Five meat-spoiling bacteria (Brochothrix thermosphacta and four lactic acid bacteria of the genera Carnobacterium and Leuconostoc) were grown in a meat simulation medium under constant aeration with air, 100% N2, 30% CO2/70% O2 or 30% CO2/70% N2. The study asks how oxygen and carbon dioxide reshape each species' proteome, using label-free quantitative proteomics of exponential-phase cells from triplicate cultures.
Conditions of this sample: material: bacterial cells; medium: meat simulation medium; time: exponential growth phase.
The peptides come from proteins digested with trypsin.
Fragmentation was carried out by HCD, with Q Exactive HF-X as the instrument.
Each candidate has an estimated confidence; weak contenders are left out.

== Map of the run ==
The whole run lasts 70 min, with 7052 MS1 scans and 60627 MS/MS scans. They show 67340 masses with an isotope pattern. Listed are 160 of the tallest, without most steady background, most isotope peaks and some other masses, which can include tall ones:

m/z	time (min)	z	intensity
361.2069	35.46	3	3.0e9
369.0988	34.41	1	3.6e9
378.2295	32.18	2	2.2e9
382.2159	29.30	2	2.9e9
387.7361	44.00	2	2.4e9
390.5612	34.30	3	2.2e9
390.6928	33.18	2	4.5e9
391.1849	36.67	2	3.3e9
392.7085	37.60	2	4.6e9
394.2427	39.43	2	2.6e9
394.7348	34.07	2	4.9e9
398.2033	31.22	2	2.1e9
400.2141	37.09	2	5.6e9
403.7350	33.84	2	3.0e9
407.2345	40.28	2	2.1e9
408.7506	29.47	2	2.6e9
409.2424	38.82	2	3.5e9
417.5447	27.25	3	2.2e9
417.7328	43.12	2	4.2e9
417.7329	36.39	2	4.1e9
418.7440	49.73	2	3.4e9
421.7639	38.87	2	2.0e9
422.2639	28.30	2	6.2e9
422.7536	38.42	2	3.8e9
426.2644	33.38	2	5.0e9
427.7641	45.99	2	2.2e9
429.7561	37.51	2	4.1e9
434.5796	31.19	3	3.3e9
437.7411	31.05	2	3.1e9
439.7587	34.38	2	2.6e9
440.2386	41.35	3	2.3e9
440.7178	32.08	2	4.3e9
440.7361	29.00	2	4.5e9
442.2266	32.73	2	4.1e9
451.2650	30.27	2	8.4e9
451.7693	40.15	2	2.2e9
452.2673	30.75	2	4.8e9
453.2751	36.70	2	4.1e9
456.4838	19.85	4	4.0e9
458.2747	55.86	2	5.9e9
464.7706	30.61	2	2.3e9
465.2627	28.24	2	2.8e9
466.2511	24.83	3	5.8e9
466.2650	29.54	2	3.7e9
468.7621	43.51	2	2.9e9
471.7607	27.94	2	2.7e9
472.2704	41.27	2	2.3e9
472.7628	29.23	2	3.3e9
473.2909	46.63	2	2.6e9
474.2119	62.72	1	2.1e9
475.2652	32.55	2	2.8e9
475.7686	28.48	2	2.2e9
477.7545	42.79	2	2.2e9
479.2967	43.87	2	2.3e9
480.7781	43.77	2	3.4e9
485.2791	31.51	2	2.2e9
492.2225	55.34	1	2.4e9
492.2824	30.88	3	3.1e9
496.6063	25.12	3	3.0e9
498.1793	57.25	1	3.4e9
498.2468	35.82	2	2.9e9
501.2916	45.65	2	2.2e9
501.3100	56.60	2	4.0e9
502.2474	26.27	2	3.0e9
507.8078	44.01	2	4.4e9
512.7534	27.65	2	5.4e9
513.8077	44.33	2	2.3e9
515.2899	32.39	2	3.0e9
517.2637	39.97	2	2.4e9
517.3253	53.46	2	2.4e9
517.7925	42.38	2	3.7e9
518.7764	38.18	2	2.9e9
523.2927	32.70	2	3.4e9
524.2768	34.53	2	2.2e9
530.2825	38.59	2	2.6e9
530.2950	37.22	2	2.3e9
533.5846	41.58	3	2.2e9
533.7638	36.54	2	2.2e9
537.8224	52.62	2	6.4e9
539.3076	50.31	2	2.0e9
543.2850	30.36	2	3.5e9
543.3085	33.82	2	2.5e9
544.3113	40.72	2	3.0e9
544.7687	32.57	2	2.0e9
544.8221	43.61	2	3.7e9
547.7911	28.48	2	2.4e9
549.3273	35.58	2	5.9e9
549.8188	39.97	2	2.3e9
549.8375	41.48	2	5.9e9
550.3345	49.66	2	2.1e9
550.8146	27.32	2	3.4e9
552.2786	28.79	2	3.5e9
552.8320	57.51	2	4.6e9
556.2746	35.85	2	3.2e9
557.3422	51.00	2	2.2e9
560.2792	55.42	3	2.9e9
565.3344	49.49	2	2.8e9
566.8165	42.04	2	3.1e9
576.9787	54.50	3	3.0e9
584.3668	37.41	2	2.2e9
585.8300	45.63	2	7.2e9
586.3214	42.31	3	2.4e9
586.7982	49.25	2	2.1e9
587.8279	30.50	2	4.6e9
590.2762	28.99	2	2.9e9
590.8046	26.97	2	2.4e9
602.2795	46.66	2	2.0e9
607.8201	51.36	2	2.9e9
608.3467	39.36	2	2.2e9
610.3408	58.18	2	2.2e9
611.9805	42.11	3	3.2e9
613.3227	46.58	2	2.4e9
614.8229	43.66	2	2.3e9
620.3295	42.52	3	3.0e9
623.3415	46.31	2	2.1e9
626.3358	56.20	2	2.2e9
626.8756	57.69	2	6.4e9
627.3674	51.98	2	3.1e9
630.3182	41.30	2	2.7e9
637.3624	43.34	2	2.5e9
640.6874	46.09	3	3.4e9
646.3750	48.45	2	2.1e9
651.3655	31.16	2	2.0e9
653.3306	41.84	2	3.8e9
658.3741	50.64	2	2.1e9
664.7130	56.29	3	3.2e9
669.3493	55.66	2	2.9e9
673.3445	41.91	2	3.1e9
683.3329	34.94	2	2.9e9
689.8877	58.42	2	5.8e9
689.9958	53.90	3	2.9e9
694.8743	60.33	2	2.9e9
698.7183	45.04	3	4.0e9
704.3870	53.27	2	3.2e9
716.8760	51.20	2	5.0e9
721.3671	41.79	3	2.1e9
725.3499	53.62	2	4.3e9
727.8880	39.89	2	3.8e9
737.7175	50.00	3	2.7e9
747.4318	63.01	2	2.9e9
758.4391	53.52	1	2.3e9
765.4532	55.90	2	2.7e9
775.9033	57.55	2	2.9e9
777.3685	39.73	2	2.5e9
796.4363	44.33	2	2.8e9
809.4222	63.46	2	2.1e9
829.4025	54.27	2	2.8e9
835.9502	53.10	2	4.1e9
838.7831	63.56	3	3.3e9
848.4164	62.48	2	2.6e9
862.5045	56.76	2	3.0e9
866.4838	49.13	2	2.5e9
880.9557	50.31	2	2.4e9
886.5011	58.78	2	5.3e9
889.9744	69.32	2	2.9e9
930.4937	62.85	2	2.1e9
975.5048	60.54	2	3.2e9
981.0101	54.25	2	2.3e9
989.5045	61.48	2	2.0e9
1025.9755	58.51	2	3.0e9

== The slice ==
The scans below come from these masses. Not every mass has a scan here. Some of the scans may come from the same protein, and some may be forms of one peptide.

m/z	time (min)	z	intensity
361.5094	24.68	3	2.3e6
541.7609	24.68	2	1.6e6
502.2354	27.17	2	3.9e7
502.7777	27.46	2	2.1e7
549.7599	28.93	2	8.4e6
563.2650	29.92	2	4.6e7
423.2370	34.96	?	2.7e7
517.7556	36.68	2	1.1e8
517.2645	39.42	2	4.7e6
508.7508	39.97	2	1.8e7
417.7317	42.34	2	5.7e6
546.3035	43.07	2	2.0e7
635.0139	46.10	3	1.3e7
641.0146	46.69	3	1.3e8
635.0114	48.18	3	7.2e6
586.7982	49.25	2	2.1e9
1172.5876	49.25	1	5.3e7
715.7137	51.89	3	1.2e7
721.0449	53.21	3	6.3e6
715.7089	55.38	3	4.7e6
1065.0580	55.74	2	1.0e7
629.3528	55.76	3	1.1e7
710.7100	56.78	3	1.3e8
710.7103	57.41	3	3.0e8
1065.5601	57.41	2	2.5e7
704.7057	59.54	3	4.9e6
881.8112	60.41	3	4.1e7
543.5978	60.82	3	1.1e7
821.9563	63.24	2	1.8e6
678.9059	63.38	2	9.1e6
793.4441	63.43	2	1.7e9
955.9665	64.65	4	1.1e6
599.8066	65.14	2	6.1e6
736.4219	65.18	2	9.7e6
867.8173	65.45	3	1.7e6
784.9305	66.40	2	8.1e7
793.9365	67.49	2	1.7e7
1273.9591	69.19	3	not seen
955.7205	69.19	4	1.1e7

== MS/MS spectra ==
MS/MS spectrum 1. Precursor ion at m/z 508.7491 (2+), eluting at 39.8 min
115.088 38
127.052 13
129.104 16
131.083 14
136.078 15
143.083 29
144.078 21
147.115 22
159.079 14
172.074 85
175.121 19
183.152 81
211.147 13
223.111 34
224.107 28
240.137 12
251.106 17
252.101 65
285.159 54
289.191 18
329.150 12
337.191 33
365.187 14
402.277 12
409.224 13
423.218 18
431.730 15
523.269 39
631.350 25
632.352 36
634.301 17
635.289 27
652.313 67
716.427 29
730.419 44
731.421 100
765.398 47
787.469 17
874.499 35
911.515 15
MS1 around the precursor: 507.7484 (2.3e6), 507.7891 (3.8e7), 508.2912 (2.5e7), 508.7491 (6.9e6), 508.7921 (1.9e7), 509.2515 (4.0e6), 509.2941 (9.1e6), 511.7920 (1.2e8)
Fragment assignments:
175.121	y1 +R
409.224	y3 +SF
523.269	y4 +N
652.313	y5 +E
765.398	y6 +I
431.730	y7^2+ +P
252.101	b3 +GN[-17.0265]P
365.187	b4 +I
634.301	y5-H2O
635.289	y5-NH3
423.218	y7-NH3^2+
127.052	a2
224.107	a3
337.191	a4
Call: GN[-17.0265]PIENSFR
Reliability: 40%
From: Phosphoketolase family protein (KII88_08430, A0AB35G1H8), if the peptide is right

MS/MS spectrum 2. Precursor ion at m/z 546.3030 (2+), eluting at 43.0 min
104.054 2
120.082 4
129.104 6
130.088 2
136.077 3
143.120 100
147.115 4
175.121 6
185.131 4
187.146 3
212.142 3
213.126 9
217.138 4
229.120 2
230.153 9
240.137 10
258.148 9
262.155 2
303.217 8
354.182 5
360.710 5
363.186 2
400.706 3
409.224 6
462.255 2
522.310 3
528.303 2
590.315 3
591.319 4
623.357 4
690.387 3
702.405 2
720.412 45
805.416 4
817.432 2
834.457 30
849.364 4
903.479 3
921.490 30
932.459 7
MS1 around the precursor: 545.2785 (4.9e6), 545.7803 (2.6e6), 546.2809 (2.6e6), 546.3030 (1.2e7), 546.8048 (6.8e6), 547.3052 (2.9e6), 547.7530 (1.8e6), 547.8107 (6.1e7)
Fragment assignments:
175.121	y1 +R
262.155	y2 +S
409.224	y3 +F
522.310	y4 +I
623.357	y5 +T
720.412	y6 +P
360.710	y6^2+
834.457	y7 +N
921.490	y8 +S
258.148	b2 +[+57.0215]-IS
702.405	y6-H2O
817.432	y7-NH3
903.479	y8-H2O
240.137	b2-H2O
354.182	b3-H2O
143.120	a1
230.153	a2
120.082	imm. F
Call: [+57.0215]-ISNPTIFSR
Reliability: 85%
From: Phosphoketolase family protein (KII88_08430, A0AB35G1H8)

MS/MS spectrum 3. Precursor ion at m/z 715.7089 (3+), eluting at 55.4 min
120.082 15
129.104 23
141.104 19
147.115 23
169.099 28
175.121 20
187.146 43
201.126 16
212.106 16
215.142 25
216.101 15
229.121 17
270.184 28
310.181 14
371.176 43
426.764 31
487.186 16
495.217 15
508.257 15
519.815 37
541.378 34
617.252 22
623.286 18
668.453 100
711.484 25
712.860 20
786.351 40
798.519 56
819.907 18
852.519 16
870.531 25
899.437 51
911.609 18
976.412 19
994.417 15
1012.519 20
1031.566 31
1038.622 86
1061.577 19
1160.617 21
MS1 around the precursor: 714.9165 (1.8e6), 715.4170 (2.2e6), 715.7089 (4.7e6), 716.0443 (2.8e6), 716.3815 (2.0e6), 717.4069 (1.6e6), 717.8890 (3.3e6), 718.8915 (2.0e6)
Fragment assignments:
175.121	y1 +R
668.453	y6
870.531	y7 +W[+15.9949]
1038.622	y9 +PA
519.815	y9^2+
994.417	b9
976.412	b9-H2O
216.101	a2
371.176	internal PAW[+15.9949]
Call: ENGKYEDGTIPAW[+15.9949]PVIIAR
Reliability: 40%
Runners-up: IDEQHDFSNM[+15.9949]LSGLPLALK picked at isotope +1 (confidence 20%)
From: Phosphoketolase family protein (KII88_08430, A0AB35G1H8), if the peptide is right

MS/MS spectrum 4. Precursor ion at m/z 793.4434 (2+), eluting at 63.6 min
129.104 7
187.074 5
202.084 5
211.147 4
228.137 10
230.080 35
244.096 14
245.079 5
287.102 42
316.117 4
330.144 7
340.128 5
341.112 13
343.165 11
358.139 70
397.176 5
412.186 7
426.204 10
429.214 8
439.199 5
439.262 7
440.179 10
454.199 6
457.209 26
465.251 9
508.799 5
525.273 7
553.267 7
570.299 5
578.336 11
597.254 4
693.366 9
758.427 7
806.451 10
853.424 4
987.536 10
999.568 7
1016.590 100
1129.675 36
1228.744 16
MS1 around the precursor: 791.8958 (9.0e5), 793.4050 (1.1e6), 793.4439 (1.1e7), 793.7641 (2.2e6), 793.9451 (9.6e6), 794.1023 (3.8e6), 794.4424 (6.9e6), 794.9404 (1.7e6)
Fragment assignments:
465.251	y4
578.336	y5 +L
693.366	y6 +D
806.451	y7 +L
1016.590	y9 +PI
508.799	y9^2+
1129.675	y10 +L
1228.744	y11 +V
230.080	b2 +ND
287.102	b3 +G
358.139	b4 +A
457.209	b5 +V
570.299	b6 +L
129.104	y1-H2O
999.568	y9-NH3
340.128	b4-H2O
341.112	b4-NH3
439.199	b5-H2O
440.179	b5-NH3
553.267	b6-NH3
202.084	a2
330.144	a4
429.214	a5
211.147	internal LP
228.137	internal LN
244.096	internal DGA
343.165	internal DLN
439.262	internal PILD
Call: NDGAVLPILDLNGFK
Reliability: 99%
From: Phosphoketolase family protein (KII88_08430, A0AB35G1H8)

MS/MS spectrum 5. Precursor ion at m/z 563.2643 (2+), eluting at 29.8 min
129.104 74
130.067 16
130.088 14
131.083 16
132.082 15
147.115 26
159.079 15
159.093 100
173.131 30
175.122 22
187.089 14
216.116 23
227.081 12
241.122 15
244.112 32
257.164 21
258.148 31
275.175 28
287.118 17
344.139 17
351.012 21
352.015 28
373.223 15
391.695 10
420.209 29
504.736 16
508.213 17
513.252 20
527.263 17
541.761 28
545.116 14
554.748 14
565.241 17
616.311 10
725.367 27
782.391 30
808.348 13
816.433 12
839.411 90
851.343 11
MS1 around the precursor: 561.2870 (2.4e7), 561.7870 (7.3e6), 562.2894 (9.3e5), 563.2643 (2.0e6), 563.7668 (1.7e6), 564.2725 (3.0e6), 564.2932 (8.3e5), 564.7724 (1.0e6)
Fragment assignments:
147.115	y1 +K
275.175	y2 +Q
527.263	y4 +HD
725.367	y6 +PT
782.391	y7 +G
391.695	y7^2+
839.411	y8 +G
420.209	y8^2+
513.252	y9^2+ +W
287.118	b2 +[+43.0058]-GW
344.139	b3 +G
129.104	y1-H2O
130.088	y1-NH3
257.164	y2-H2O
258.148	y2-NH3
504.736	y9-NH3^2+
554.748	p-NH3^2+
216.116	internal WG-CO
244.112	internal WG
159.093	imm. W
Call: [+43.0058]-GWGGPTHDQK
Reliability: 85%
From: Phosphoketolase family protein (KII88_08430, A0AB35G1H8)

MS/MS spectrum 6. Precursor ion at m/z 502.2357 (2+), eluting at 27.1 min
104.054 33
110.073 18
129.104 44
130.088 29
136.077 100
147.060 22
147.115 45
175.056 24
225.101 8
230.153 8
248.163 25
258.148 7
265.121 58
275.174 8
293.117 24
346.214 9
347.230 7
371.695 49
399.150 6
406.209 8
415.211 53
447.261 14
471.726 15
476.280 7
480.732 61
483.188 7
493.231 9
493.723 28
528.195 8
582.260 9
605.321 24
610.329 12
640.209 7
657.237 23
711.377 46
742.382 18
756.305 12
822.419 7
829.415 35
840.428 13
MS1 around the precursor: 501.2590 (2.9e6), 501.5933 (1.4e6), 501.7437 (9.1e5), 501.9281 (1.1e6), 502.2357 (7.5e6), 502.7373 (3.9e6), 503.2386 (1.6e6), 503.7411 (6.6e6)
Fragment assignments:
147.115	y1 +K
248.163	y2 +T
347.230	y3 +V
476.280	y4 +E
605.321	y5 +E
742.382	y6 +H
371.695	y6^2+
829.415	y7 +S
415.211	y7^2+
175.056	b1 +[+43.0058]-M
399.150	b3 +SH
528.195	b4 +E
657.237	b5 +E
756.305	b6 +V
129.104	y1-H2O
130.088	y1-NH3
230.153	y2-H2O
406.209	y7-H2O^2+
147.060	a1
493.231	p-H2O^2+
493.723	p-NH3^2+
225.101	internal SH
483.188	internal SHEE
104.054	imm. M
110.073	imm. H
Call: [+43.0058]-MSHEEVTK
Reliability: 90%
From: Phosphoketolase family protein (KII88_08430, A0AB35G1H8)

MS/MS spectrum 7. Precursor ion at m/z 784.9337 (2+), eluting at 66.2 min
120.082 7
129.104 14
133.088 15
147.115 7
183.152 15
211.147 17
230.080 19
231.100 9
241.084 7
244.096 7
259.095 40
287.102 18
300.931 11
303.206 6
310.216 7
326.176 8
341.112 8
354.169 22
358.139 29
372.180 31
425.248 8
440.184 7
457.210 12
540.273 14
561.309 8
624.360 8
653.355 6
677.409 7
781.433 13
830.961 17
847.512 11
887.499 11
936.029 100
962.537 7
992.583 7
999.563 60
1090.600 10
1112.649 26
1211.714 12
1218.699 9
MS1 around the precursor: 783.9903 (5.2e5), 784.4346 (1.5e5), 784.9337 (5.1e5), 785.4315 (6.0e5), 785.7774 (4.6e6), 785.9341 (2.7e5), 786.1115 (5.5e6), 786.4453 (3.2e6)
Against scan 4, the neutral mass is about 17.02 Da lighter. Recurring here: that scan's b2, b3, b4 and b5. Moved by the same mass: that scan's y5 to 561.309, y9 to 999.563, y10 to 1112.649, y11 to 1211.714.
Fragment assignments:
147.115	y1 +K
561.309	y5
999.563	y9
1112.649	y10 +L
1211.714	y11 +V
230.080	b2 +ND
287.102	b3 +G
358.139	b4 +A
457.210	b5 +V
129.104	y1-H2O
341.112	b4-NH3
440.184	b5-NH3
244.096	internal DGA
310.216	internal VLP
120.082	imm. F
Call: NDGAVLPILDLN[-17.0265]GFK
Reliability: 70%
From: Phosphoketolase family protein (KII88_08430, A0AB35G1H8), if the peptide is right

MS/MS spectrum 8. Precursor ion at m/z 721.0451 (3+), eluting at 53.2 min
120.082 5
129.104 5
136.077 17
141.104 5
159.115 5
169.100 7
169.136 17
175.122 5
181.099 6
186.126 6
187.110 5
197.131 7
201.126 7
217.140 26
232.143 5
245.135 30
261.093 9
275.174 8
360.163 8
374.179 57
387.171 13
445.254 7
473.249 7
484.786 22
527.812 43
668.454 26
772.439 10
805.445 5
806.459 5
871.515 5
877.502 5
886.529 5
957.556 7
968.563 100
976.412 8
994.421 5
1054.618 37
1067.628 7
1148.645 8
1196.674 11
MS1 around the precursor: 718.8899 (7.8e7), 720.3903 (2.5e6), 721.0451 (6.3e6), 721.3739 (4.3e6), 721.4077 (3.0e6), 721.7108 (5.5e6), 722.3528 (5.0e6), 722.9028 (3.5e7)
Fragment assignments:
175.122	y1 +R
668.454	y6
886.529	y7 +W[+31.9898]
957.556	y8 +A
1054.618	y9 +P
527.812	y9^2+
994.421	b9
976.412	b9-H2O
387.171	internal PAW[+31.9898]
136.077	imm. Y
Call: ENGKYEDGTIPAW[+31.9898]PVIIAR
Reliability: 40%
From: Phosphoketolase family protein (KII88_08430, A0AB35G1H8), if the peptide is right

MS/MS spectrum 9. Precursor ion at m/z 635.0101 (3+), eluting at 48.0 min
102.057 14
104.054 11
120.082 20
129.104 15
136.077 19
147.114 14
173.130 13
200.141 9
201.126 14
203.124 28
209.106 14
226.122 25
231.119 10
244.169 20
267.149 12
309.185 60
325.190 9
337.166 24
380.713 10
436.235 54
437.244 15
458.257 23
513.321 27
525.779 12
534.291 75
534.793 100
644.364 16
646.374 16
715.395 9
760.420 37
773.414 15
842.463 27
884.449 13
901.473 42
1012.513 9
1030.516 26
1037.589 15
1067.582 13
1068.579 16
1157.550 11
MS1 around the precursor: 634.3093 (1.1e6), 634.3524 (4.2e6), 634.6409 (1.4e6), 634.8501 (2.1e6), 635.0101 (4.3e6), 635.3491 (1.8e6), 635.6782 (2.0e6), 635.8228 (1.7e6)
Fragment assignments:
147.114	y1 +K
773.414	y7
901.473	y8 +Q
1030.516	y9 +E
209.106	b2 +AH
337.166	b3 +Q
436.235	b4 +V
267.149	b5^2+ +P
646.374	b6 +L
760.420	b7 +N
380.713	b7^2+
129.104	y1-H2O
884.449	y8-NH3
1012.513	y9-H2O
325.190	internal QVP
102.057	imm. E
Call: AHQVPLNLEQN[-17.0265]DLSTLK
Reliability: 65%
From: Phosphoketolase family protein (KII88_08430, A0AB35G1H8), if the peptide is right

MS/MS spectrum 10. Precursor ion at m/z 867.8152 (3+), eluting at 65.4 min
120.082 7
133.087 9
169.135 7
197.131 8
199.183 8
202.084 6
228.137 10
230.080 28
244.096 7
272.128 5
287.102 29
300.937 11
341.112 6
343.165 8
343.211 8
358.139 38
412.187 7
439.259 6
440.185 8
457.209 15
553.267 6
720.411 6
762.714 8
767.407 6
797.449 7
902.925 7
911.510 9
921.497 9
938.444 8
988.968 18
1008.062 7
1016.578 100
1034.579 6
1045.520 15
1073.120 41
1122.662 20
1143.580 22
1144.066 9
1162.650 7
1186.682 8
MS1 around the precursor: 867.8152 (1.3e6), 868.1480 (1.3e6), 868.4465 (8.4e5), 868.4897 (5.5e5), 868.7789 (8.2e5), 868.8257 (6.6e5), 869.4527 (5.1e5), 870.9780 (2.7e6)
Compared with scan 4, the neutral mass is about 1015.55 Da heavier. Recurring here: scan 4's b2, b3, b4 and b5. Shifted by that mass, divided by the ion's charge: scan 4's y9^2+ to 1016.578 (y18^2+ here).
Fragment assignments:
720.411	y6
921.497	y8 +SN
1034.579	y9 +I
797.449	y14^2+
911.510	y16^2+ +LD
1016.578	y18^2+ +PI
1073.120	y19^2+ +L
1122.662	y20^2+ +V
1186.682	y22^2+ +GA
230.080	b2 +ND
287.102	b3 +G
358.139	b4 +A
457.209	b5 +V
1008.062	y18-NH3^2+
341.112	b4-NH3
440.185	b5-NH3
553.267	b6-NH3
202.084	a2
228.137	internal LN
244.096	internal DGA
343.165	internal DLN
439.259	internal PILD
120.082	imm. F
Call: NDGAVLPILDLNGFKISNPTIFSR
Reliability: 90%
From: Phosphoketolase family protein (KII88_08430, A0AB35G1H8)

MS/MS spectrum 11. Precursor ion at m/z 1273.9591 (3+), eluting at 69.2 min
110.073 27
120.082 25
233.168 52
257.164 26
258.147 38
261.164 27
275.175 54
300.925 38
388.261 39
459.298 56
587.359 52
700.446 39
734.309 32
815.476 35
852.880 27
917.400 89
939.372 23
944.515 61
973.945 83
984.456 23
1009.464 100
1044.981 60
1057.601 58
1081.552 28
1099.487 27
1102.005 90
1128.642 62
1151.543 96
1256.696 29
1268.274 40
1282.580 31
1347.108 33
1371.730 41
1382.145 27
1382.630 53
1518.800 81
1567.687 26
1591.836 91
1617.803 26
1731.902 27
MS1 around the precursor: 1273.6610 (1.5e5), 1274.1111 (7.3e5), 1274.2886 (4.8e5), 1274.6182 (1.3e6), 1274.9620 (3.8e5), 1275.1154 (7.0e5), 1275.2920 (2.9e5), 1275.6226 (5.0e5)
Fragment assignments:
275.175	y2 +QK
388.261	y3 +I
459.298	y4 +A
587.359	y5 +Q
700.446	y6 +I
815.476	y7 +D
944.515	y8 +E
1057.601	y9 +I
1128.642	y10 +A
1256.696	y11 +Q
1371.730	y12 +D
1518.800	y13 +F
1731.902	y15 +NV
261.164	b2 +FI
734.309	b6
984.456	b8 +IH
1099.487	b9 +D
1567.687	b13
852.880	b14^2+ +H
917.400	b15^2+ +E
973.945	b16^2+ +L
1009.464	b17^2+ +A
1044.981	b18^2+ +A
1102.005	b19^2+ +N
1151.543	b20^2+ +V
1282.580	b22^2+ +FD
1382.145	b24^2+ +QA
257.164	y2-H2O
258.147	y2-NH3
233.168	a2
1268.274	p-NH3^3+
110.073	imm. H
120.082	imm. F
Call: FIENDDIHDYAAYHELAANVFDQAIEDIQAIQK
Reliability: 99%
From: Phosphoketolase family protein (KII88_08430, A0AB35G1H8)

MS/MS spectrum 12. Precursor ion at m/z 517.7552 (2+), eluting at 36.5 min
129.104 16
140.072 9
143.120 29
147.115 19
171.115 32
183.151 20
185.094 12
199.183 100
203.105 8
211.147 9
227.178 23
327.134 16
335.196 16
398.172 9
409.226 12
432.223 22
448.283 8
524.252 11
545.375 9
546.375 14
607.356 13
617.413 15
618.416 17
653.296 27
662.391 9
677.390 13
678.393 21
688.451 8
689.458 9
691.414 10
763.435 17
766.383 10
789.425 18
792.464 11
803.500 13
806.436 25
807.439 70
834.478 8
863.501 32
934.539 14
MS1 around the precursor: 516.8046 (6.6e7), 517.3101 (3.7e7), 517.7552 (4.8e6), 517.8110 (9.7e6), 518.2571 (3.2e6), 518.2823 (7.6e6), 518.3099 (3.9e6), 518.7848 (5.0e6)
Fragment assignments:
409.226	y3 +SFR
524.252	y4 +N[+0.9840]
653.296	y5 +E
766.383	y6 +I
432.223	y7^2+ +P
Call: GNPIEN[+0.9840]SFR
Reliability: 90%
From: Phosphoketolase family protein (KII88_08430, A0AB35G1H8)

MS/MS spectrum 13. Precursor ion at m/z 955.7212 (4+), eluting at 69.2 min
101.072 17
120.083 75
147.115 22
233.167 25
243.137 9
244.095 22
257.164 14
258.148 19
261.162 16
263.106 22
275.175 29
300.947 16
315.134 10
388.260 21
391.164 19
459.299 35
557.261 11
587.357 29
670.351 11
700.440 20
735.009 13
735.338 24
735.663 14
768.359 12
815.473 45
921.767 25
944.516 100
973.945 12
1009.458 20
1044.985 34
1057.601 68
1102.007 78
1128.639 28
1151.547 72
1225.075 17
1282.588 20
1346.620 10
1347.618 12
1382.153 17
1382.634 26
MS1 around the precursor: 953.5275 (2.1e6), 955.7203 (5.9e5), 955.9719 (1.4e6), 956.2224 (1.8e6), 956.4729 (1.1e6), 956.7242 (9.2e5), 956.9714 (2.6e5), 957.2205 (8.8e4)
Same neutral mass as scan 11, at another charge and at about the same time. The peaks in common include scan 11's y3, y4, y5, y6, y7, y8, y9 and y10.
Fragment assignments:
147.115	y1 +K
275.175	y2 +Q
388.260	y3 +I
459.299	y4 +A
587.357	y5 +Q
700.440	y6 +I
815.473	y7 +D
944.516	y8 +E
1057.601	y9 +I
1128.639	y10 +A
261.162	b2 +FI
973.945	b16^2+
1009.458	b17^2+ +A
1044.985	b18^2+ +A
1102.007	b19^2+ +N
735.009	b19^3+
1151.547	b20^2+ +V
1225.075	b21^2+ +F
1282.588	b22^2+ +D
1346.620	b23^2+ +Q
921.767	b24^3+ +A
257.164	y2-H2O
258.148	y2-NH3
233.167	a2
243.137	internal IE
244.095	internal EN
263.106	internal FD
315.134	internal DQA
391.164	internal FDQ
101.072	imm. Q
120.083	imm. F
735.338	b19^3+ 13C
Call: FIENDDIHDYAAYHELAANVFDQAIEDIQAIQK
Reliability: 99%
From: Phosphoketolase family protein (KII88_08430, A0AB35G1H8)

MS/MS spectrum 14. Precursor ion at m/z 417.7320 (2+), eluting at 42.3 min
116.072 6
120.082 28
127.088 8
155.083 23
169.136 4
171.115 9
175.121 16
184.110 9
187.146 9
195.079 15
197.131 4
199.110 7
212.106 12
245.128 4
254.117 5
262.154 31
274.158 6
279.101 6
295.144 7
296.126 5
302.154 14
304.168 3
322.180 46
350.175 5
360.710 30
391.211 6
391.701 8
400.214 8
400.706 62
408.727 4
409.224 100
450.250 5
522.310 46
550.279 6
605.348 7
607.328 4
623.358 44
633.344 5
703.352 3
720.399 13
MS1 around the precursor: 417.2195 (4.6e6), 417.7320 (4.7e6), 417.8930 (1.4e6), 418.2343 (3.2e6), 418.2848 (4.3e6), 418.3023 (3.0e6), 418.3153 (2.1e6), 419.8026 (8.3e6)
Relative to scan 2, the neutral mass is about 257.14 Da lighter. The peaks in common include scan 2's y1, y2, y3, y4, y5 and y6^2+.
Fragment assignments:
175.121	y1 +R
262.154	y2 +S
409.224	y3 +F
522.310	y4 +I
623.358	y5 +T
360.710	y6^2+ +P
212.106	b2 +NP
245.128	y2-NH3
391.211	y3-H2O
605.348	y5-H2O
195.079	b2-NH3
295.144	b3-H2O
296.126	b3-NH3
184.110	a2
408.727	p-H2O^2+
171.115	internal PT-CO
199.110	internal PT
120.082	imm. F
Call: NPTIFSR
Reliability: 99%
From: Phosphoketolase family protein (KII88_08430, A0AB35G1H8)

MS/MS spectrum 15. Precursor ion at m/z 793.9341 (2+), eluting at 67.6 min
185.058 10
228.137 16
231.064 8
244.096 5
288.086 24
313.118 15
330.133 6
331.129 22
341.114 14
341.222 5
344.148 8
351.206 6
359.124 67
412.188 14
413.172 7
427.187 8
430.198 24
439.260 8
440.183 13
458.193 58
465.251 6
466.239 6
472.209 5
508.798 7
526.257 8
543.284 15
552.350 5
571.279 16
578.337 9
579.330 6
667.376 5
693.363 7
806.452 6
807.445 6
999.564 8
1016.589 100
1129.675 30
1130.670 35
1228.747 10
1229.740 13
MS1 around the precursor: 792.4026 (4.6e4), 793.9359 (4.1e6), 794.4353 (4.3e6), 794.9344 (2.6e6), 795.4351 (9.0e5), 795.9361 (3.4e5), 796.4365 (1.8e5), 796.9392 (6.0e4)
Against scan 4, this peptide measures about 0.98 Da heavier. The peaks in common include scan 4's y4, y5, y6, y7, y9, y9^2+, y10 and y11. Moved by the same mass: scan 4's b2 to 231.064, b3 to 288.086, b4 to 359.124, b5 to 458.193, b6 to 571.279.
Fragment assignments:
351.206	y3 +GFK
465.251	y4 +N
578.337	y5 +L
693.363	y6 +D
806.452	y7 +L
1016.589	y9 +PI
508.798	y9^2+
1129.675	y10 +L
1228.747	y11 +V
231.064	b2 +N[+0.9840]D
288.086	b3 +G
359.124	b4 +A
458.193	b5 +V
571.279	b6 +L
999.564	y9-NH3
341.114	b4-H2O
440.183	b5-H2O
331.129	a4
430.198	a5
543.284	a6
228.137	internal LN
244.096	internal DGA
341.222	internal GAVL
439.260	internal PILD
552.350	internal PILDL
1130.670	y10 13C
1229.740	y11 13C
Call: N[+0.9840]DGAVLPILDLNGFK
Reliability: 98%
From: Phosphoketolase family protein (KII88_08430, A0AB35G1H8)

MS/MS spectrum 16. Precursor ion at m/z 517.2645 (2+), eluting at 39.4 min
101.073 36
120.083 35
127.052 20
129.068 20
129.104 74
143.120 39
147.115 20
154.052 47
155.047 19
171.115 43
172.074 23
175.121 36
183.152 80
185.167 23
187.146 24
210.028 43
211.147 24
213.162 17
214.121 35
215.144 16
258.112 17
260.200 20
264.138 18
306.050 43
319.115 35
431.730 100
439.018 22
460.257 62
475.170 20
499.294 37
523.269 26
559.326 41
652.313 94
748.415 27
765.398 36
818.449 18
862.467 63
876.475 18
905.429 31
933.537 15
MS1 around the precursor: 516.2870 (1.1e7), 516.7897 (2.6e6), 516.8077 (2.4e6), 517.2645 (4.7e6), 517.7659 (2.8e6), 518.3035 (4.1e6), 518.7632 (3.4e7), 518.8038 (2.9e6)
Against scan 12, the neutral mass is about 0.98 Da lighter. Shifted by that mass, divided by the ion's charge: that scan's y4 to 523.269, y5 to 652.313, y6 to 765.398, y7^2+ to 431.730.
Fragment assignments:
175.121	y1 +R
523.269	y4 +NSF
652.313	y5 +E
765.398	y6 +I
431.730	y7^2+ +P
172.074	b2 +GN
155.047	b2-NH3
120.083	imm. F
Call: GNPIENSFR
Reliability: 99%
From: Phosphoketolase family protein (KII88_08430, A0AB35G1H8)

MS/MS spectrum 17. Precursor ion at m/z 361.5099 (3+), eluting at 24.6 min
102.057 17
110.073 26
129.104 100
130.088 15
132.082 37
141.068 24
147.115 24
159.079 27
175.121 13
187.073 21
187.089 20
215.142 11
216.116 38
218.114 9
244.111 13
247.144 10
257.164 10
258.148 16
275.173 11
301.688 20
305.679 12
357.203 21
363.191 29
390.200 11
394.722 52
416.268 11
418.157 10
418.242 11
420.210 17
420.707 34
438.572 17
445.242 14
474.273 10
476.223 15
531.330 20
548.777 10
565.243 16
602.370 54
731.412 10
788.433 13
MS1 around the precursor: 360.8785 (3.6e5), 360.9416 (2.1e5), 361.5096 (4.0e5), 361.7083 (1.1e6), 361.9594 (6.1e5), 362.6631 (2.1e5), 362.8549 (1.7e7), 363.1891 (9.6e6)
Relative to scan 5, the neutral mass is about 43.01 Da lighter. Recurring here: that scan's y1, y2 and y8^2+. Moved by the same mass: that scan's b2 to 244.111.
Fragment assignments:
147.115	y1 +K
275.173	y2 +Q
390.200	y3 +D
363.191	y6^2+ +PTH
420.210	y8^2+ +GG
244.111	b2 +GW
129.104	y1-H2O
130.088	y1-NH3
257.164	y2-H2O
258.148	y2-NH3
187.089	y3-NH3^2+
216.116	a2
110.073	imm. H
Call: GWGGPTHDQK
Reliability: 90%
From: Phosphoketolase family protein (KII88_08430, A0AB35G1H8)

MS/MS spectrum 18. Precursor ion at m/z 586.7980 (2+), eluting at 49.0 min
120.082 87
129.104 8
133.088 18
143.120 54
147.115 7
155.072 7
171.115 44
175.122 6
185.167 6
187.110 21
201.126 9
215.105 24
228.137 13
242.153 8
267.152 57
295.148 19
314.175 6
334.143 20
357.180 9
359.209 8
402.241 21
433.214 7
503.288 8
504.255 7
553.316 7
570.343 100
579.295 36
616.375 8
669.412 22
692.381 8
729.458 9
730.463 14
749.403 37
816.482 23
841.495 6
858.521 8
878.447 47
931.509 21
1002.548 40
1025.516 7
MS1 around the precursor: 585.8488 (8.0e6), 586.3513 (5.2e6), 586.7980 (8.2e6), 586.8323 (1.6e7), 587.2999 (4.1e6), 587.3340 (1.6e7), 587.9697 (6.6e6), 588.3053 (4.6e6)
Fragment assignments:
175.122	y1 +R
359.209	y3 +SP
579.295	y5 +GY
692.381	y6 +L
749.403	y7 +G
878.447	y8 +E
1025.516	y9 +F
295.148	b2 +FF
267.152	a2
228.137	internal GLG
334.143	internal FEG
120.082	imm. F
Call: FFEGLGYSPR
Reliability: 99%
From: Phosphoketolase family protein (KII88_08430, A0AB35G1H8)
Probably co-isolated: AVADFVPLNAR (2+, m/z 586.83): b2 171.115, b3 242.153, b4 357.180, b5 504.255, y5 570.343, y6 669.412, y7 816.482, y8 931.509, y9 1002.548

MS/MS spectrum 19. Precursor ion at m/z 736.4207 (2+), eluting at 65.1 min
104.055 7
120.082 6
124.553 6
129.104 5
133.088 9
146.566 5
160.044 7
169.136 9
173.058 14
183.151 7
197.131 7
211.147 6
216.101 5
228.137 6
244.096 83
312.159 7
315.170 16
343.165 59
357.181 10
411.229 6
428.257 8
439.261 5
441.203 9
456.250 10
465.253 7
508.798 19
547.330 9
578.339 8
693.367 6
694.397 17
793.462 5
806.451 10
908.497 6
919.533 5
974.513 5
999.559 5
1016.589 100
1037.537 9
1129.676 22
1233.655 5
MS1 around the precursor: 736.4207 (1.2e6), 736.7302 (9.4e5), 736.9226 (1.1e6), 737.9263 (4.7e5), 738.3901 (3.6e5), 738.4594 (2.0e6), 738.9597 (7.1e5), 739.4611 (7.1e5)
Relative to scan 4, this peptide measures about 114.05 Da lighter. Recurring here: that scan's y4, y5, y6, y7, y9, y9^2+ and y10. Shifted by that mass: scan 4's b3 to 173.058 (b2 here), b4 to 244.096 (b3 here), b5 to 343.165 (b4 here), b6 to 456.250 (b5 here).
Fragment assignments:
465.253	y4
578.339	y5 +L
693.367	y6 +D
806.451	y7 +L
919.533	y8 +I
1016.589	y9 +P
508.798	y9^2+
1129.676	y10 +L
173.058	b2 +DG
244.096	b3 +A
343.165	b4 +V
456.250	b5 +L
129.104	y1-H2O
999.559	y9-NH3
216.101	a3
315.170	a4
428.257	a5
183.151	internal LP-CO
211.147	internal LP
228.137	internal LN
439.261	internal PILD
120.082	imm. F
Call: DGAVLPILDLNGFK
Reliability: 99%
From: Phosphoketolase family protein (KII88_08430, A0AB35G1H8)

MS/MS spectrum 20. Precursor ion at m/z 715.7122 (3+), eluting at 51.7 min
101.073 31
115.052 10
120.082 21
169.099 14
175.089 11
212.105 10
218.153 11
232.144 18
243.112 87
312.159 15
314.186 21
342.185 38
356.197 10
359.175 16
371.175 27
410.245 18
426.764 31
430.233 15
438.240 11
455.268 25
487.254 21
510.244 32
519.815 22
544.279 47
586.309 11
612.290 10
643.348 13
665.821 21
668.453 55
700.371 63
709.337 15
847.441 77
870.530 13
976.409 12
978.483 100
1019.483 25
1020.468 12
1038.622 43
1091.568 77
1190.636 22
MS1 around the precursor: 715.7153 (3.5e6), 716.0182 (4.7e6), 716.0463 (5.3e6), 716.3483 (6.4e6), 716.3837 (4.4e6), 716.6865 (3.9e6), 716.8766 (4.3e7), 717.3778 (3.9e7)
Fragment assignments:
668.453	y6
870.530	y7 +W[+15.9949]
1038.622	y9 +PA
519.815	y9^2+
976.409	b9-H2O
Call: ENGKYEDGTIPAW[+15.9949]PVIIAR
Reliability: 40%
From: Phosphoketolase family protein (KII88_08430, A0AB35G1H8), if the peptide is right

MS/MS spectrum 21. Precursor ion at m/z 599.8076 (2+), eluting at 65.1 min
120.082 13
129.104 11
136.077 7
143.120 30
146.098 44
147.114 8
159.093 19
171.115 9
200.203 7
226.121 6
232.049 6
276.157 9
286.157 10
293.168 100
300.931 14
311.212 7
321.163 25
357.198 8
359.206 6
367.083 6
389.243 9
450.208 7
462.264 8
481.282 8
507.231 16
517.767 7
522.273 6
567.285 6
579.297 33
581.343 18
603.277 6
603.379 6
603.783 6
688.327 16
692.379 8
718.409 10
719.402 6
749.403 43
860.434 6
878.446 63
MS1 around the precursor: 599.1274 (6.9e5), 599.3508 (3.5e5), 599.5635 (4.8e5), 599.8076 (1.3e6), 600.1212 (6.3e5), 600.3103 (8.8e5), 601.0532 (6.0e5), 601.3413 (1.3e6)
Against scan 18, this peptide measures about 26.02 Da heavier. The peaks in common include that scan's y3, y5, y6, y7 and y8. Shifted by that mass: that scan's b2 to 321.163.
Fragment assignments:
359.206	y3 +SPR
522.273	y4 +Y
579.297	y5 +G
692.379	y6 +L
749.403	y7 +G
878.446	y8 +E
321.163	b2 +[+26.0157]-FF
450.208	b3 +E
507.231	b4 +G
860.434	y8-H2O
146.098	a1
293.168	a2
143.120	internal GL-CO
171.115	internal GL
120.082	imm. F
136.077	imm. Y
Call: [+26.0157]-FFEGLGYSPR
Reliability: 85%
From: Phosphoketolase family protein (KII88_08430, A0AB35G1H8)

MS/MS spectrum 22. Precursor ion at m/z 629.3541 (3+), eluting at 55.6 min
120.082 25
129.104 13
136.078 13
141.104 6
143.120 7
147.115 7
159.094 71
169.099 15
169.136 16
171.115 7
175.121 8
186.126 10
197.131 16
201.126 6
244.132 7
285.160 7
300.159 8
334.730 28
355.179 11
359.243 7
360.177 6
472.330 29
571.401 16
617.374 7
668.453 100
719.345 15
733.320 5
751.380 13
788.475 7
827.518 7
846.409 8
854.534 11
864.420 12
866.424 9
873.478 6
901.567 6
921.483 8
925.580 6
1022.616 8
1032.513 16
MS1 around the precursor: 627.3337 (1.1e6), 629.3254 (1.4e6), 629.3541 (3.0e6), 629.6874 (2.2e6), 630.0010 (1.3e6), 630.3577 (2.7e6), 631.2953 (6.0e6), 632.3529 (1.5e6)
Fragment assignments:
175.121	y1 +R
359.243	y3 +IA
472.330	y4 +I
571.401	y5 +V
668.453	y6 +P
334.730	y6^2+
854.534	y7 +W
925.580	y8 +A
186.126	b2 +GK
864.420	b8
1032.513	b10 +PA
169.099	b2-NH3
733.320	b7-H2O
846.409	b8-H2O
169.136	internal PV-CO
197.131	internal PV
355.179	internal PAW
136.078	imm. Y
159.094	imm. W
Call: GKYEDGTIPAWPVIIAR
Reliability: 99%
From: Phosphoketolase family protein (KII88_08430, A0AB35G1H8)

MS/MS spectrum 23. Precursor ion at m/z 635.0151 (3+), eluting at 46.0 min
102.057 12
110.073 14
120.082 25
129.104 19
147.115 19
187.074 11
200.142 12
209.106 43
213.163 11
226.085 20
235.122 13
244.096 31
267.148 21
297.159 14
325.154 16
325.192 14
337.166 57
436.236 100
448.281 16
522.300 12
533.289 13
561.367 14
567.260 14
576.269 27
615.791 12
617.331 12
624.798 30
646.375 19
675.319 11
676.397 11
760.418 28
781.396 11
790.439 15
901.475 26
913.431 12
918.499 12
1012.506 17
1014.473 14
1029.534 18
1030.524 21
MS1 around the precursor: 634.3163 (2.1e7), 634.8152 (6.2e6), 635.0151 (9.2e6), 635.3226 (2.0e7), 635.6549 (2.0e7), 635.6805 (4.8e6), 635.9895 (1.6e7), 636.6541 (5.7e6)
Fragment assignments:
147.115	y1 +K
448.281	y4 +STL
561.367	y5 +L
676.397	y6 +D
790.439	y7 +N
901.475	y8 +Q[-17.0265]
1030.524	y9 +E
209.106	b2 +AH
337.166	b3 +Q
436.236	b4 +V
533.289	b5 +P
267.148	b5^2+
646.375	b6 +L
760.418	b7 +N
129.104	y1-H2O
1012.506	y9-H2O
226.085	internal Q[-17.0265]N
325.192	internal QVP
102.057	imm. E
110.073	imm. H
Call: AHQVPLNLEQ[-17.0265]NDLSTLK
Reliability: 30%
From: Phosphoketolase family protein (KII88_08430, A0AB35G1H8), if the peptide is right

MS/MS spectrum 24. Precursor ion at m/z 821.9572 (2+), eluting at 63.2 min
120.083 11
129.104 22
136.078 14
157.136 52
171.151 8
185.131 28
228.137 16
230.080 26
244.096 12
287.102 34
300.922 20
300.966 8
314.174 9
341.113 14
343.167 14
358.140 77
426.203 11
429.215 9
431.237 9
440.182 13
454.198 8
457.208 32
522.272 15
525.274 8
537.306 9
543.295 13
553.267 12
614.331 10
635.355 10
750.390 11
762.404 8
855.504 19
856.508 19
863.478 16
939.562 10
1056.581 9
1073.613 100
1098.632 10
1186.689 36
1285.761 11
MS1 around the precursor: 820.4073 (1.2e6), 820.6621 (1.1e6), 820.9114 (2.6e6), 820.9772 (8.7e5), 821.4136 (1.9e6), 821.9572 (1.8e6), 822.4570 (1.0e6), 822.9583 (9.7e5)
Fragment assignments: no assignments
Call: no reliable match

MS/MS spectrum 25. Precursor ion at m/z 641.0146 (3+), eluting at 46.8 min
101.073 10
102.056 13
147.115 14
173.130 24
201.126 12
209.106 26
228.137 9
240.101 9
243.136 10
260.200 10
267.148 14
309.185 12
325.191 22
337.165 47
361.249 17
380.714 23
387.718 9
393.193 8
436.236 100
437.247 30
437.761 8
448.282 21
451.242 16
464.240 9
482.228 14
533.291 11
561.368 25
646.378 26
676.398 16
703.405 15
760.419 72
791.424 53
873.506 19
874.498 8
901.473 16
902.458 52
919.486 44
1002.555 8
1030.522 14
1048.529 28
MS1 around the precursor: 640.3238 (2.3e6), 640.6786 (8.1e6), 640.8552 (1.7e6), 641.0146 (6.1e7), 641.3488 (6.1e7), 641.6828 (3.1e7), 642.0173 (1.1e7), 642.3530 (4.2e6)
Fragment assignments:
147.115	y1 +K
260.200	y2 +L
361.249	y3 +T
448.282	y4 +S
561.368	y5 +L
676.398	y6 +D
791.424	y7 +N[+0.9840]
919.486	y8 +Q
1048.529	y9 +E
209.106	b2 +AH
337.165	b3 +Q
436.236	b4 +V
533.291	b5 +P
267.148	b5^2+
646.378	b6 +L
760.419	b7 +N
380.714	b7^2+
873.506	b8 +L
1002.555	b9 +E
901.473	y8-H2O
902.458	y8-NH3
451.242	y8-H2O^2+
1030.522	y9-H2O
173.130	internal LS-CO
201.126	internal LS
228.137	internal QV
243.136	internal LE
325.191	internal QVP
101.073	imm. Q
102.056	imm. E
Call: AHQVPLNLEQN[+0.9840]DLSTLK
Reliability: 99%
From: Phosphoketolase family protein (KII88_08430, A0AB35G1H8)

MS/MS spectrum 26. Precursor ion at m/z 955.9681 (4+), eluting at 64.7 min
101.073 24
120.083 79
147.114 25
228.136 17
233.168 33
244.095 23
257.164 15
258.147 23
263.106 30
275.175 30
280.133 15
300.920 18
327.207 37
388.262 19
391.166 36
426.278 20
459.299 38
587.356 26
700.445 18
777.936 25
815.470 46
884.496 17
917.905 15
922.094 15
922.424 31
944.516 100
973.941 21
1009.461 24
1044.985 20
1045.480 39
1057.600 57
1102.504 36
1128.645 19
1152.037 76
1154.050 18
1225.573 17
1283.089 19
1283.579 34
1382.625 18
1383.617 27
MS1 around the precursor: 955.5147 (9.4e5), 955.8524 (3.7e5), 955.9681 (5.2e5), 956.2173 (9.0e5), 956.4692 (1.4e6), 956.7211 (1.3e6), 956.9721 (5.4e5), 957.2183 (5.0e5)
Relative to scan 13, the neutral mass is about 0.99 Da heavier. The peaks in common include that scan's y3, y4, y5, y6, y7, y8, y9 and y10. Moved by the same mass, divided by the ion's charge: that scan's b19^2+ to 1102.504, b20^2+ to 1152.037, b21^2+ to 1225.573, b22^2+ to 1283.089, b24^3+ to 922.094.
Fragment assignments:
147.114	y1 +K
275.175	y2 +Q
388.262	y3 +I
459.299	y4 +A
587.356	y5 +Q
700.445	y6 +I
815.470	y7 +D
944.516	y8 +E
1057.600	y9 +I
1128.645	y10 +A
973.941	b16^2+
1009.461	b17^2+ +A
1044.985	b18^2+ +A
1102.504	b19^2+ +N[+0.9840]
1152.037	b20^2+ +V
1225.573	b21^2+ +F
1283.089	b22^2+ +D
1382.625	b24^2+ +QA
922.094	b24^3+
257.164	y2-H2O
258.147	y2-NH3
233.168	a2
244.095	internal EN
263.106	internal FD
391.166	internal FDQ
426.278	internal IQAI
101.073	imm. Q
120.083	imm. F
922.424	b24^3+ 13C
1045.480	b18^2+ 13C
1283.579	b22^2+ 13C
Call: FIENDDIHDYAAYHELAAN[+0.9840]VFDQAIEDIQAIQK
Reliability: 95%
From: Phosphoketolase family protein (KII88_08430, A0AB35G1H8)

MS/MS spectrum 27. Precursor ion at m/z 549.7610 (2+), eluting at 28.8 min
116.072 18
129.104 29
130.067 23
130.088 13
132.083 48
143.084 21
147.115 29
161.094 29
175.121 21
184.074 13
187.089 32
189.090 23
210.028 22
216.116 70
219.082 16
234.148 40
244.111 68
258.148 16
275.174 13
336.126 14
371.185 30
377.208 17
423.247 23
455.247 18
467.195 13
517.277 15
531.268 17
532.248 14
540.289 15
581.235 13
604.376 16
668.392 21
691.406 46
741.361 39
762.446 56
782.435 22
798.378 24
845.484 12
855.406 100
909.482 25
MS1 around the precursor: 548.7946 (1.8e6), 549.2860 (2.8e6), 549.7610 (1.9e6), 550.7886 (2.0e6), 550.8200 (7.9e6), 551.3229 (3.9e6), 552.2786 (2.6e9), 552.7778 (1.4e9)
Fragment assignments:
147.115	y1 +K
275.174	y2 +Q
741.361	y6
371.185	y6^2+
798.378	y7 +G
855.406	y8 +G
244.111	b2 +GW
129.104	y1-H2O
130.088	y1-NH3
258.148	y2-NH3
216.116	a2
467.195	internal P[+15.9949]THD
Call: GWGGP[+15.9949]THDQK
Reliability: 35%
Runners-up: GWGGPTH[+15.9949]DQK (confidence 35%)
From: Phosphoketolase family protein (KII88_08430, A0AB35G1H8), if the peptide is right

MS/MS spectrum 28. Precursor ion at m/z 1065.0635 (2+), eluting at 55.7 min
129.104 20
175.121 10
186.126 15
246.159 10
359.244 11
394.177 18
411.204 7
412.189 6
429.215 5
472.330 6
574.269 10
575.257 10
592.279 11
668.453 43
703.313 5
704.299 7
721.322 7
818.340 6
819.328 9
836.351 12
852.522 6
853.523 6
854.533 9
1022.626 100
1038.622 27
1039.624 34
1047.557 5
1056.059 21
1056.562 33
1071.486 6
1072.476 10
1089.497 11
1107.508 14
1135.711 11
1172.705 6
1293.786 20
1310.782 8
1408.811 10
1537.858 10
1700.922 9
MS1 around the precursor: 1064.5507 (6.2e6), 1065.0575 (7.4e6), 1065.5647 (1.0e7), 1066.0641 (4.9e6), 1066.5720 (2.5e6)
Against scan 22, this peptide measures about 243.07 Da heavier. Shared peaks include scan 22's y1, y3, y4, y6 and y7. Shifted by that mass: scan 22's b8 to 1107.508 (b10 here).
Fragment assignments:
175.121	y1 +R
246.159	y2 +A
359.244	y3 +I
472.330	y4 +I
668.453	y6 +PV
854.533	y7 +W
1022.626	y9 +PA
1135.711	y10 +I
1293.786	y12 +GT
1408.811	y13 +D
1537.858	y14 +E
1700.922	y15 +Y
429.215	b4
592.279	b5 +Y
721.322	b6 +E
836.351	b7 +D
1107.508	b10 +GTI
411.204	b4-H2O
412.189	b4-NH3
574.269	b5-H2O
575.257	b5-NH3
703.313	b6-H2O
704.299	b6-NH3
818.340	b7-H2O
819.328	b7-NH3
1089.497	b10-H2O
1056.059	p-H2O^2+
1056.562	p-NH3^2+
186.126	internal GK
Call: ENGKYEDGTIPAWPVIIAR
Reliability: 90%
From: Phosphoketolase family protein (KII88_08430, A0AB35G1H8)

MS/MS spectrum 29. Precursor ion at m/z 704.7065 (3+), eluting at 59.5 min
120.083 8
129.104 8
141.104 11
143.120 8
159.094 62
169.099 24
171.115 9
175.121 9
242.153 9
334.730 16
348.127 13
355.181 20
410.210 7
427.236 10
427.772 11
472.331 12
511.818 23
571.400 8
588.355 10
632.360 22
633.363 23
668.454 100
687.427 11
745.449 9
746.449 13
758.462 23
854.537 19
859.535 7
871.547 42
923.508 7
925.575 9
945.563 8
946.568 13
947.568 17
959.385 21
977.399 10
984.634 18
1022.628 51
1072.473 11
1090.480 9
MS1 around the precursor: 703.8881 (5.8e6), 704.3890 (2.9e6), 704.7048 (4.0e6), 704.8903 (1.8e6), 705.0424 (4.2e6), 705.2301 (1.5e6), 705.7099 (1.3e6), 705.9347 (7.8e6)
Fragment assignments:
175.121	y1 +R
472.331	y4 +IIA
571.400	y5 +V
668.454	y6 +P
334.730	y6^2+
854.537	y7 +W
427.772	y7^2+
925.575	y8 +A
1022.628	y9 +P
511.818	y9^2+
977.399	b9
1090.480	b10 +I
959.385	b9-H2O
1072.473	b10-H2O
141.104	internal PA-CO
169.099	internal PA
355.181	internal PAW
159.094	imm. W
Call: EN[-17.0265]GKYEDGTIPAWPVIIAR
Reliability: 35%
From: Phosphoketolase family protein (KII88_08430, A0AB35G1H8), if the peptide is right

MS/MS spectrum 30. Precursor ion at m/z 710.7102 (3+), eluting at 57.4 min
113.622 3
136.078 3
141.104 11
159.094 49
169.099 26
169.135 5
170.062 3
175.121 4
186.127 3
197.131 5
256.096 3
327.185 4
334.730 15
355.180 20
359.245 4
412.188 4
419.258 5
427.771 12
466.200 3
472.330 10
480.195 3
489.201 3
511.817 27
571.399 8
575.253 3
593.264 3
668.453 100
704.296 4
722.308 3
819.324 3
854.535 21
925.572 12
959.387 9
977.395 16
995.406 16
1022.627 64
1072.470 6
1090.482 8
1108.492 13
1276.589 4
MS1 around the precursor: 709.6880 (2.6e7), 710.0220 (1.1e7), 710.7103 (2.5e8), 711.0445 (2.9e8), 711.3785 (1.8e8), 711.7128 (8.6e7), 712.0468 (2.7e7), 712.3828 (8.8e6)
Relative to scan 28, this peptide measures about 1.00 Da heavier. Shared peaks include that scan's y1, y3, y4, y6, y7 and y9. Shifted by that mass: that scan's b5 to 593.264, b6 to 722.308, b10 to 1108.492.
Fragment assignments:
175.121	y1 +R
359.245	y3 +IA
472.330	y4 +I
571.399	y5 +V
668.453	y6 +P
334.730	y6^2+
854.535	y7 +W
427.771	y7^2+
925.572	y8 +A
1022.627	y9 +P
511.817	y9^2+
593.264	b5
722.308	b6 +E
995.406	b9 +DGT
1108.492	b10 +I
1276.589	b12 +PA
419.258	y7-NH3^2+
412.188	b4-H2O
575.253	b5-H2O
704.296	b6-H2O
819.324	b7-H2O
977.395	b9-H2O
489.201	b9-H2O^2+
1090.482	b10-H2O
141.104	internal PA-CO
169.099	internal PA
169.135	internal PV-CO
186.127	internal GK
197.131	internal PV
355.180	internal PAW
136.078	imm. Y
159.094	imm. W
Call: EN[+0.9840]GKYEDGTIPAWPVIIAR
Reliability: 95%
From: Phosphoketolase family protein (KII88_08430, A0AB35G1H8)

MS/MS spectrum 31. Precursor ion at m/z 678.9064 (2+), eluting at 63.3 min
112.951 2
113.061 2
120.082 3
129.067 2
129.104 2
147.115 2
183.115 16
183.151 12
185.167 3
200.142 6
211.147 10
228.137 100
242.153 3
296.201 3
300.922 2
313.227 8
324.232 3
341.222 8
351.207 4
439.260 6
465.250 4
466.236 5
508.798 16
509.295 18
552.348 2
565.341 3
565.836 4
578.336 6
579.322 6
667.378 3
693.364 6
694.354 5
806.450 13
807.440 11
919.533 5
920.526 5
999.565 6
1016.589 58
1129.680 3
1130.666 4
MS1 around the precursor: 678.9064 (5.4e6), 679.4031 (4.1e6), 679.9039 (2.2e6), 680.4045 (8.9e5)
Against scan 19, the neutral mass is about 115.03 Da lighter. Recurring here: scan 19's y4, y5, y6, y7, y8, y9, y9^2+ and y10. Moved by the same mass: scan 19's b3 to 129.067 (b2 here), b4 to 228.137 (b3 here), b5 to 341.222 (b4 here).
Fragment assignments:
147.115	y1 +K
351.207	y3 +GF
465.250	y4 +N
578.336	y5 +L
693.364	y6 +D
806.450	y7 +L
919.533	y8 +I
1016.589	y9 +P
508.798	y9^2+
1129.680	y10 +L
565.341	y10^2+
129.067	b2 +GA
228.137	b3 +V
341.222	b4 +L
129.104	y1-H2O
999.565	y9-NH3
200.142	a3
313.227	a4
183.151	internal LP-CO
211.147	internal LP
324.232	internal LPI
439.260	internal PILD
552.348	internal PILDL
120.082	imm. F
Call: GAVLPILDLNGFK
Reliability: 99%
From: Phosphoketolase family protein (KII88_08430, A0AB35G1H8)

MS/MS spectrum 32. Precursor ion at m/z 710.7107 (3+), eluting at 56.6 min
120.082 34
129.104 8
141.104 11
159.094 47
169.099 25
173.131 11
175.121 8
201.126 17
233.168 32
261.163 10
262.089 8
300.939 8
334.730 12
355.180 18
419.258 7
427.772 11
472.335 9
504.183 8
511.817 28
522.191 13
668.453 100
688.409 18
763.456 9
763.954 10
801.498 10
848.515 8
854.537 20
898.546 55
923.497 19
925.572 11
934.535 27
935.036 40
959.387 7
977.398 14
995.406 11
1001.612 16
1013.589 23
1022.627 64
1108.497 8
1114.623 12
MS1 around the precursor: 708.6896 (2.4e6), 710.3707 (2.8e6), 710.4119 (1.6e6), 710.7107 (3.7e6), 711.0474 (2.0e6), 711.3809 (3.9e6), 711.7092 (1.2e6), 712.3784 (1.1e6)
Same precursor as scan 30. Shared peaks include scan 30's y4, y6, y6^2+, y7, y7^2+, y8, y9 and y9^2+.
Fragment assignments:
175.121	y1 +R
472.335	y4 +IIA
668.453	y6 +PV
334.730	y6^2+
854.537	y7 +W
427.772	y7^2+
925.572	y8 +A
1022.627	y9 +P
511.817	y9^2+
995.406	b9
1108.497	b10 +I
419.258	y7-NH3^2+
977.398	b9-H2O
141.104	internal PA-CO
169.099	internal PA
355.180	internal PAW
159.094	imm. W
Call: EN[+0.9840]GKYEDGTIPAWPVIIAR
Reliability: 80%
From: Phosphoketolase family protein (KII88_08430, A0AB35G1H8), if the peptide is right

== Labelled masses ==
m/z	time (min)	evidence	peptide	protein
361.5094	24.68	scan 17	GWGGPTHDQK	Phosphoketolase family protein (A0AB35G1H8)
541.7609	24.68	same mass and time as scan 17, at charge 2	GWGGPTHDQK	Phosphoketolase family protein (A0AB35G1H8)
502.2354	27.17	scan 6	[+43.0058]-MSHEEVTK	Phosphoketolase family protein (A0AB35G1H8)
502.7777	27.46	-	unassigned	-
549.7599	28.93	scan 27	GWGGP[+15.9949]THDQK (only a guess)	Phosphoketolase family protein (A0AB35G1H8), if the peptide is right
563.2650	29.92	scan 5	[+43.0058]-GWGGPTHDQK	Phosphoketolase family protein (A0AB35G1H8)
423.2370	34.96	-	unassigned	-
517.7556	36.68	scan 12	GNPIEN[+0.9840]SFR	Phosphoketolase family protein (A0AB35G1H8)
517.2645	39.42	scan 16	GNPIENSFR	Phosphoketolase family protein (A0AB35G1H8)
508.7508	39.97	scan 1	GN[-17.0265]PIENSFR (only a guess)	Phosphoketolase family protein (A0AB35G1H8), if the peptide is right
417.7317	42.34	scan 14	NPTIFSR	Phosphoketolase family protein (A0AB35G1H8)
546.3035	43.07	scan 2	[+57.0215]-ISNPTIFSR	Phosphoketolase family protein (A0AB35G1H8)
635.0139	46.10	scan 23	AHQVPLNLEQ[-17.0265]NDLSTLK (only a guess)	Phosphoketolase family protein (A0AB35G1H8), if the peptide is right
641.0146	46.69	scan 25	AHQVPLNLEQN[+0.9840]DLSTLK	Phosphoketolase family protein (A0AB35G1H8)
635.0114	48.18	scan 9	AHQVPLNLEQN[-17.0265]DLSTLK (uncertain)	Phosphoketolase family protein (A0AB35G1H8), if the peptide is right
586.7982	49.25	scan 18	FFEGLGYSPR	Phosphoketolase family protein (A0AB35G1H8)
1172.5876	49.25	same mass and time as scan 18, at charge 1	FFEGLGYSPR	Phosphoketolase family protein (A0AB35G1H8)
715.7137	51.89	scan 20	ENGKYEDGTIPAW[+15.9949]PVIIAR (only a guess)	Phosphoketolase family protein (A0AB35G1H8), if the peptide is right
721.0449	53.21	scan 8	ENGKYEDGTIPAW[+31.9898]PVIIAR (only a guess)	Phosphoketolase family protein (A0AB35G1H8), if the peptide is right
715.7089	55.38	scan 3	ENGKYEDGTIPAW[+15.9949]PVIIAR (only a guess)	Phosphoketolase family protein (A0AB35G1H8), if the peptide is right
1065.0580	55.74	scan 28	ENGKYEDGTIPAWPVIIAR	Phosphoketolase family protein (A0AB35G1H8)
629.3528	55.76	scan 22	GKYEDGTIPAWPVIIAR	Phosphoketolase family protein (A0AB35G1H8)
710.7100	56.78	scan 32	EN[+0.9840]GKYEDGTIPAWPVIIAR (uncertain)	Phosphoketolase family protein (A0AB35G1H8), if the peptide is right
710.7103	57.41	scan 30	EN[+0.9840]GKYEDGTIPAWPVIIAR	Phosphoketolase family protein (A0AB35G1H8)
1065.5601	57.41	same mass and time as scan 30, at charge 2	EN[+0.9840]GKYEDGTIPAWPVIIAR	Phosphoketolase family protein (A0AB35G1H8)
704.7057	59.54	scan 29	EN[-17.0265]GKYEDGTIPAWPVIIAR (only a guess)	Phosphoketolase family protein (A0AB35G1H8), if the peptide is right
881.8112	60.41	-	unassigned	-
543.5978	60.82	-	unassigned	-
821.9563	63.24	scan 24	unassigned	-
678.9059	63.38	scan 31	GAVLPILDLNGFK	Phosphoketolase family protein (A0AB35G1H8)
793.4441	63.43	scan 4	NDGAVLPILDLNGFK	Phosphoketolase family protein (A0AB35G1H8)
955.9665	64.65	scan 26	FIENDDIHDYAAYHELAAN[+0.9840]VFDQAIEDIQAIQK	Phosphoketolase family protein (A0AB35G1H8)
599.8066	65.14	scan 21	[+26.0157]-FFEGLGYSPR	Phosphoketolase family protein (A0AB35G1H8)
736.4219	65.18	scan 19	DGAVLPILDLNGFK	Phosphoketolase family protein (A0AB35G1H8)
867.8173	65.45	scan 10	NDGAVLPILDLNGFKISNPTIFSR	Phosphoketolase family protein (A0AB35G1H8)
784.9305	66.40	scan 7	NDGAVLPILDLN[-17.0265]GFK (uncertain)	Phosphoketolase family protein (A0AB35G1H8), if the peptide is right
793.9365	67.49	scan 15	N[+0.9840]DGAVLPILDLNGFK	Phosphoketolase family protein (A0AB35G1H8)
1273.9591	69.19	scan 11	FIENDDIHDYAAYHELAANVFDQAIEDIQAIQK	Phosphoketolase family protein (A0AB35G1H8)
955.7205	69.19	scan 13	FIENDDIHDYAAYHELAANVFDQAIEDIQAIQK	Phosphoketolase family protein (A0AB35G1H8)

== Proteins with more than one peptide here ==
- Scans 2, 4, 5, 6, 10, 11, 12, 13, 14, 15, 16, 17, 18, 19, 21, 22, 25, 26, 28, 30 and 31: 14 peptides of Phosphoketolase family protein (KII88_08430, A0AB35G1H8). These scans cover residues 195-269, 273-291 and 295-330 of its 817 residues. Scans 1, 3, 7, 8, 9, 20, 23, 27, 29 and 32 may belong here too.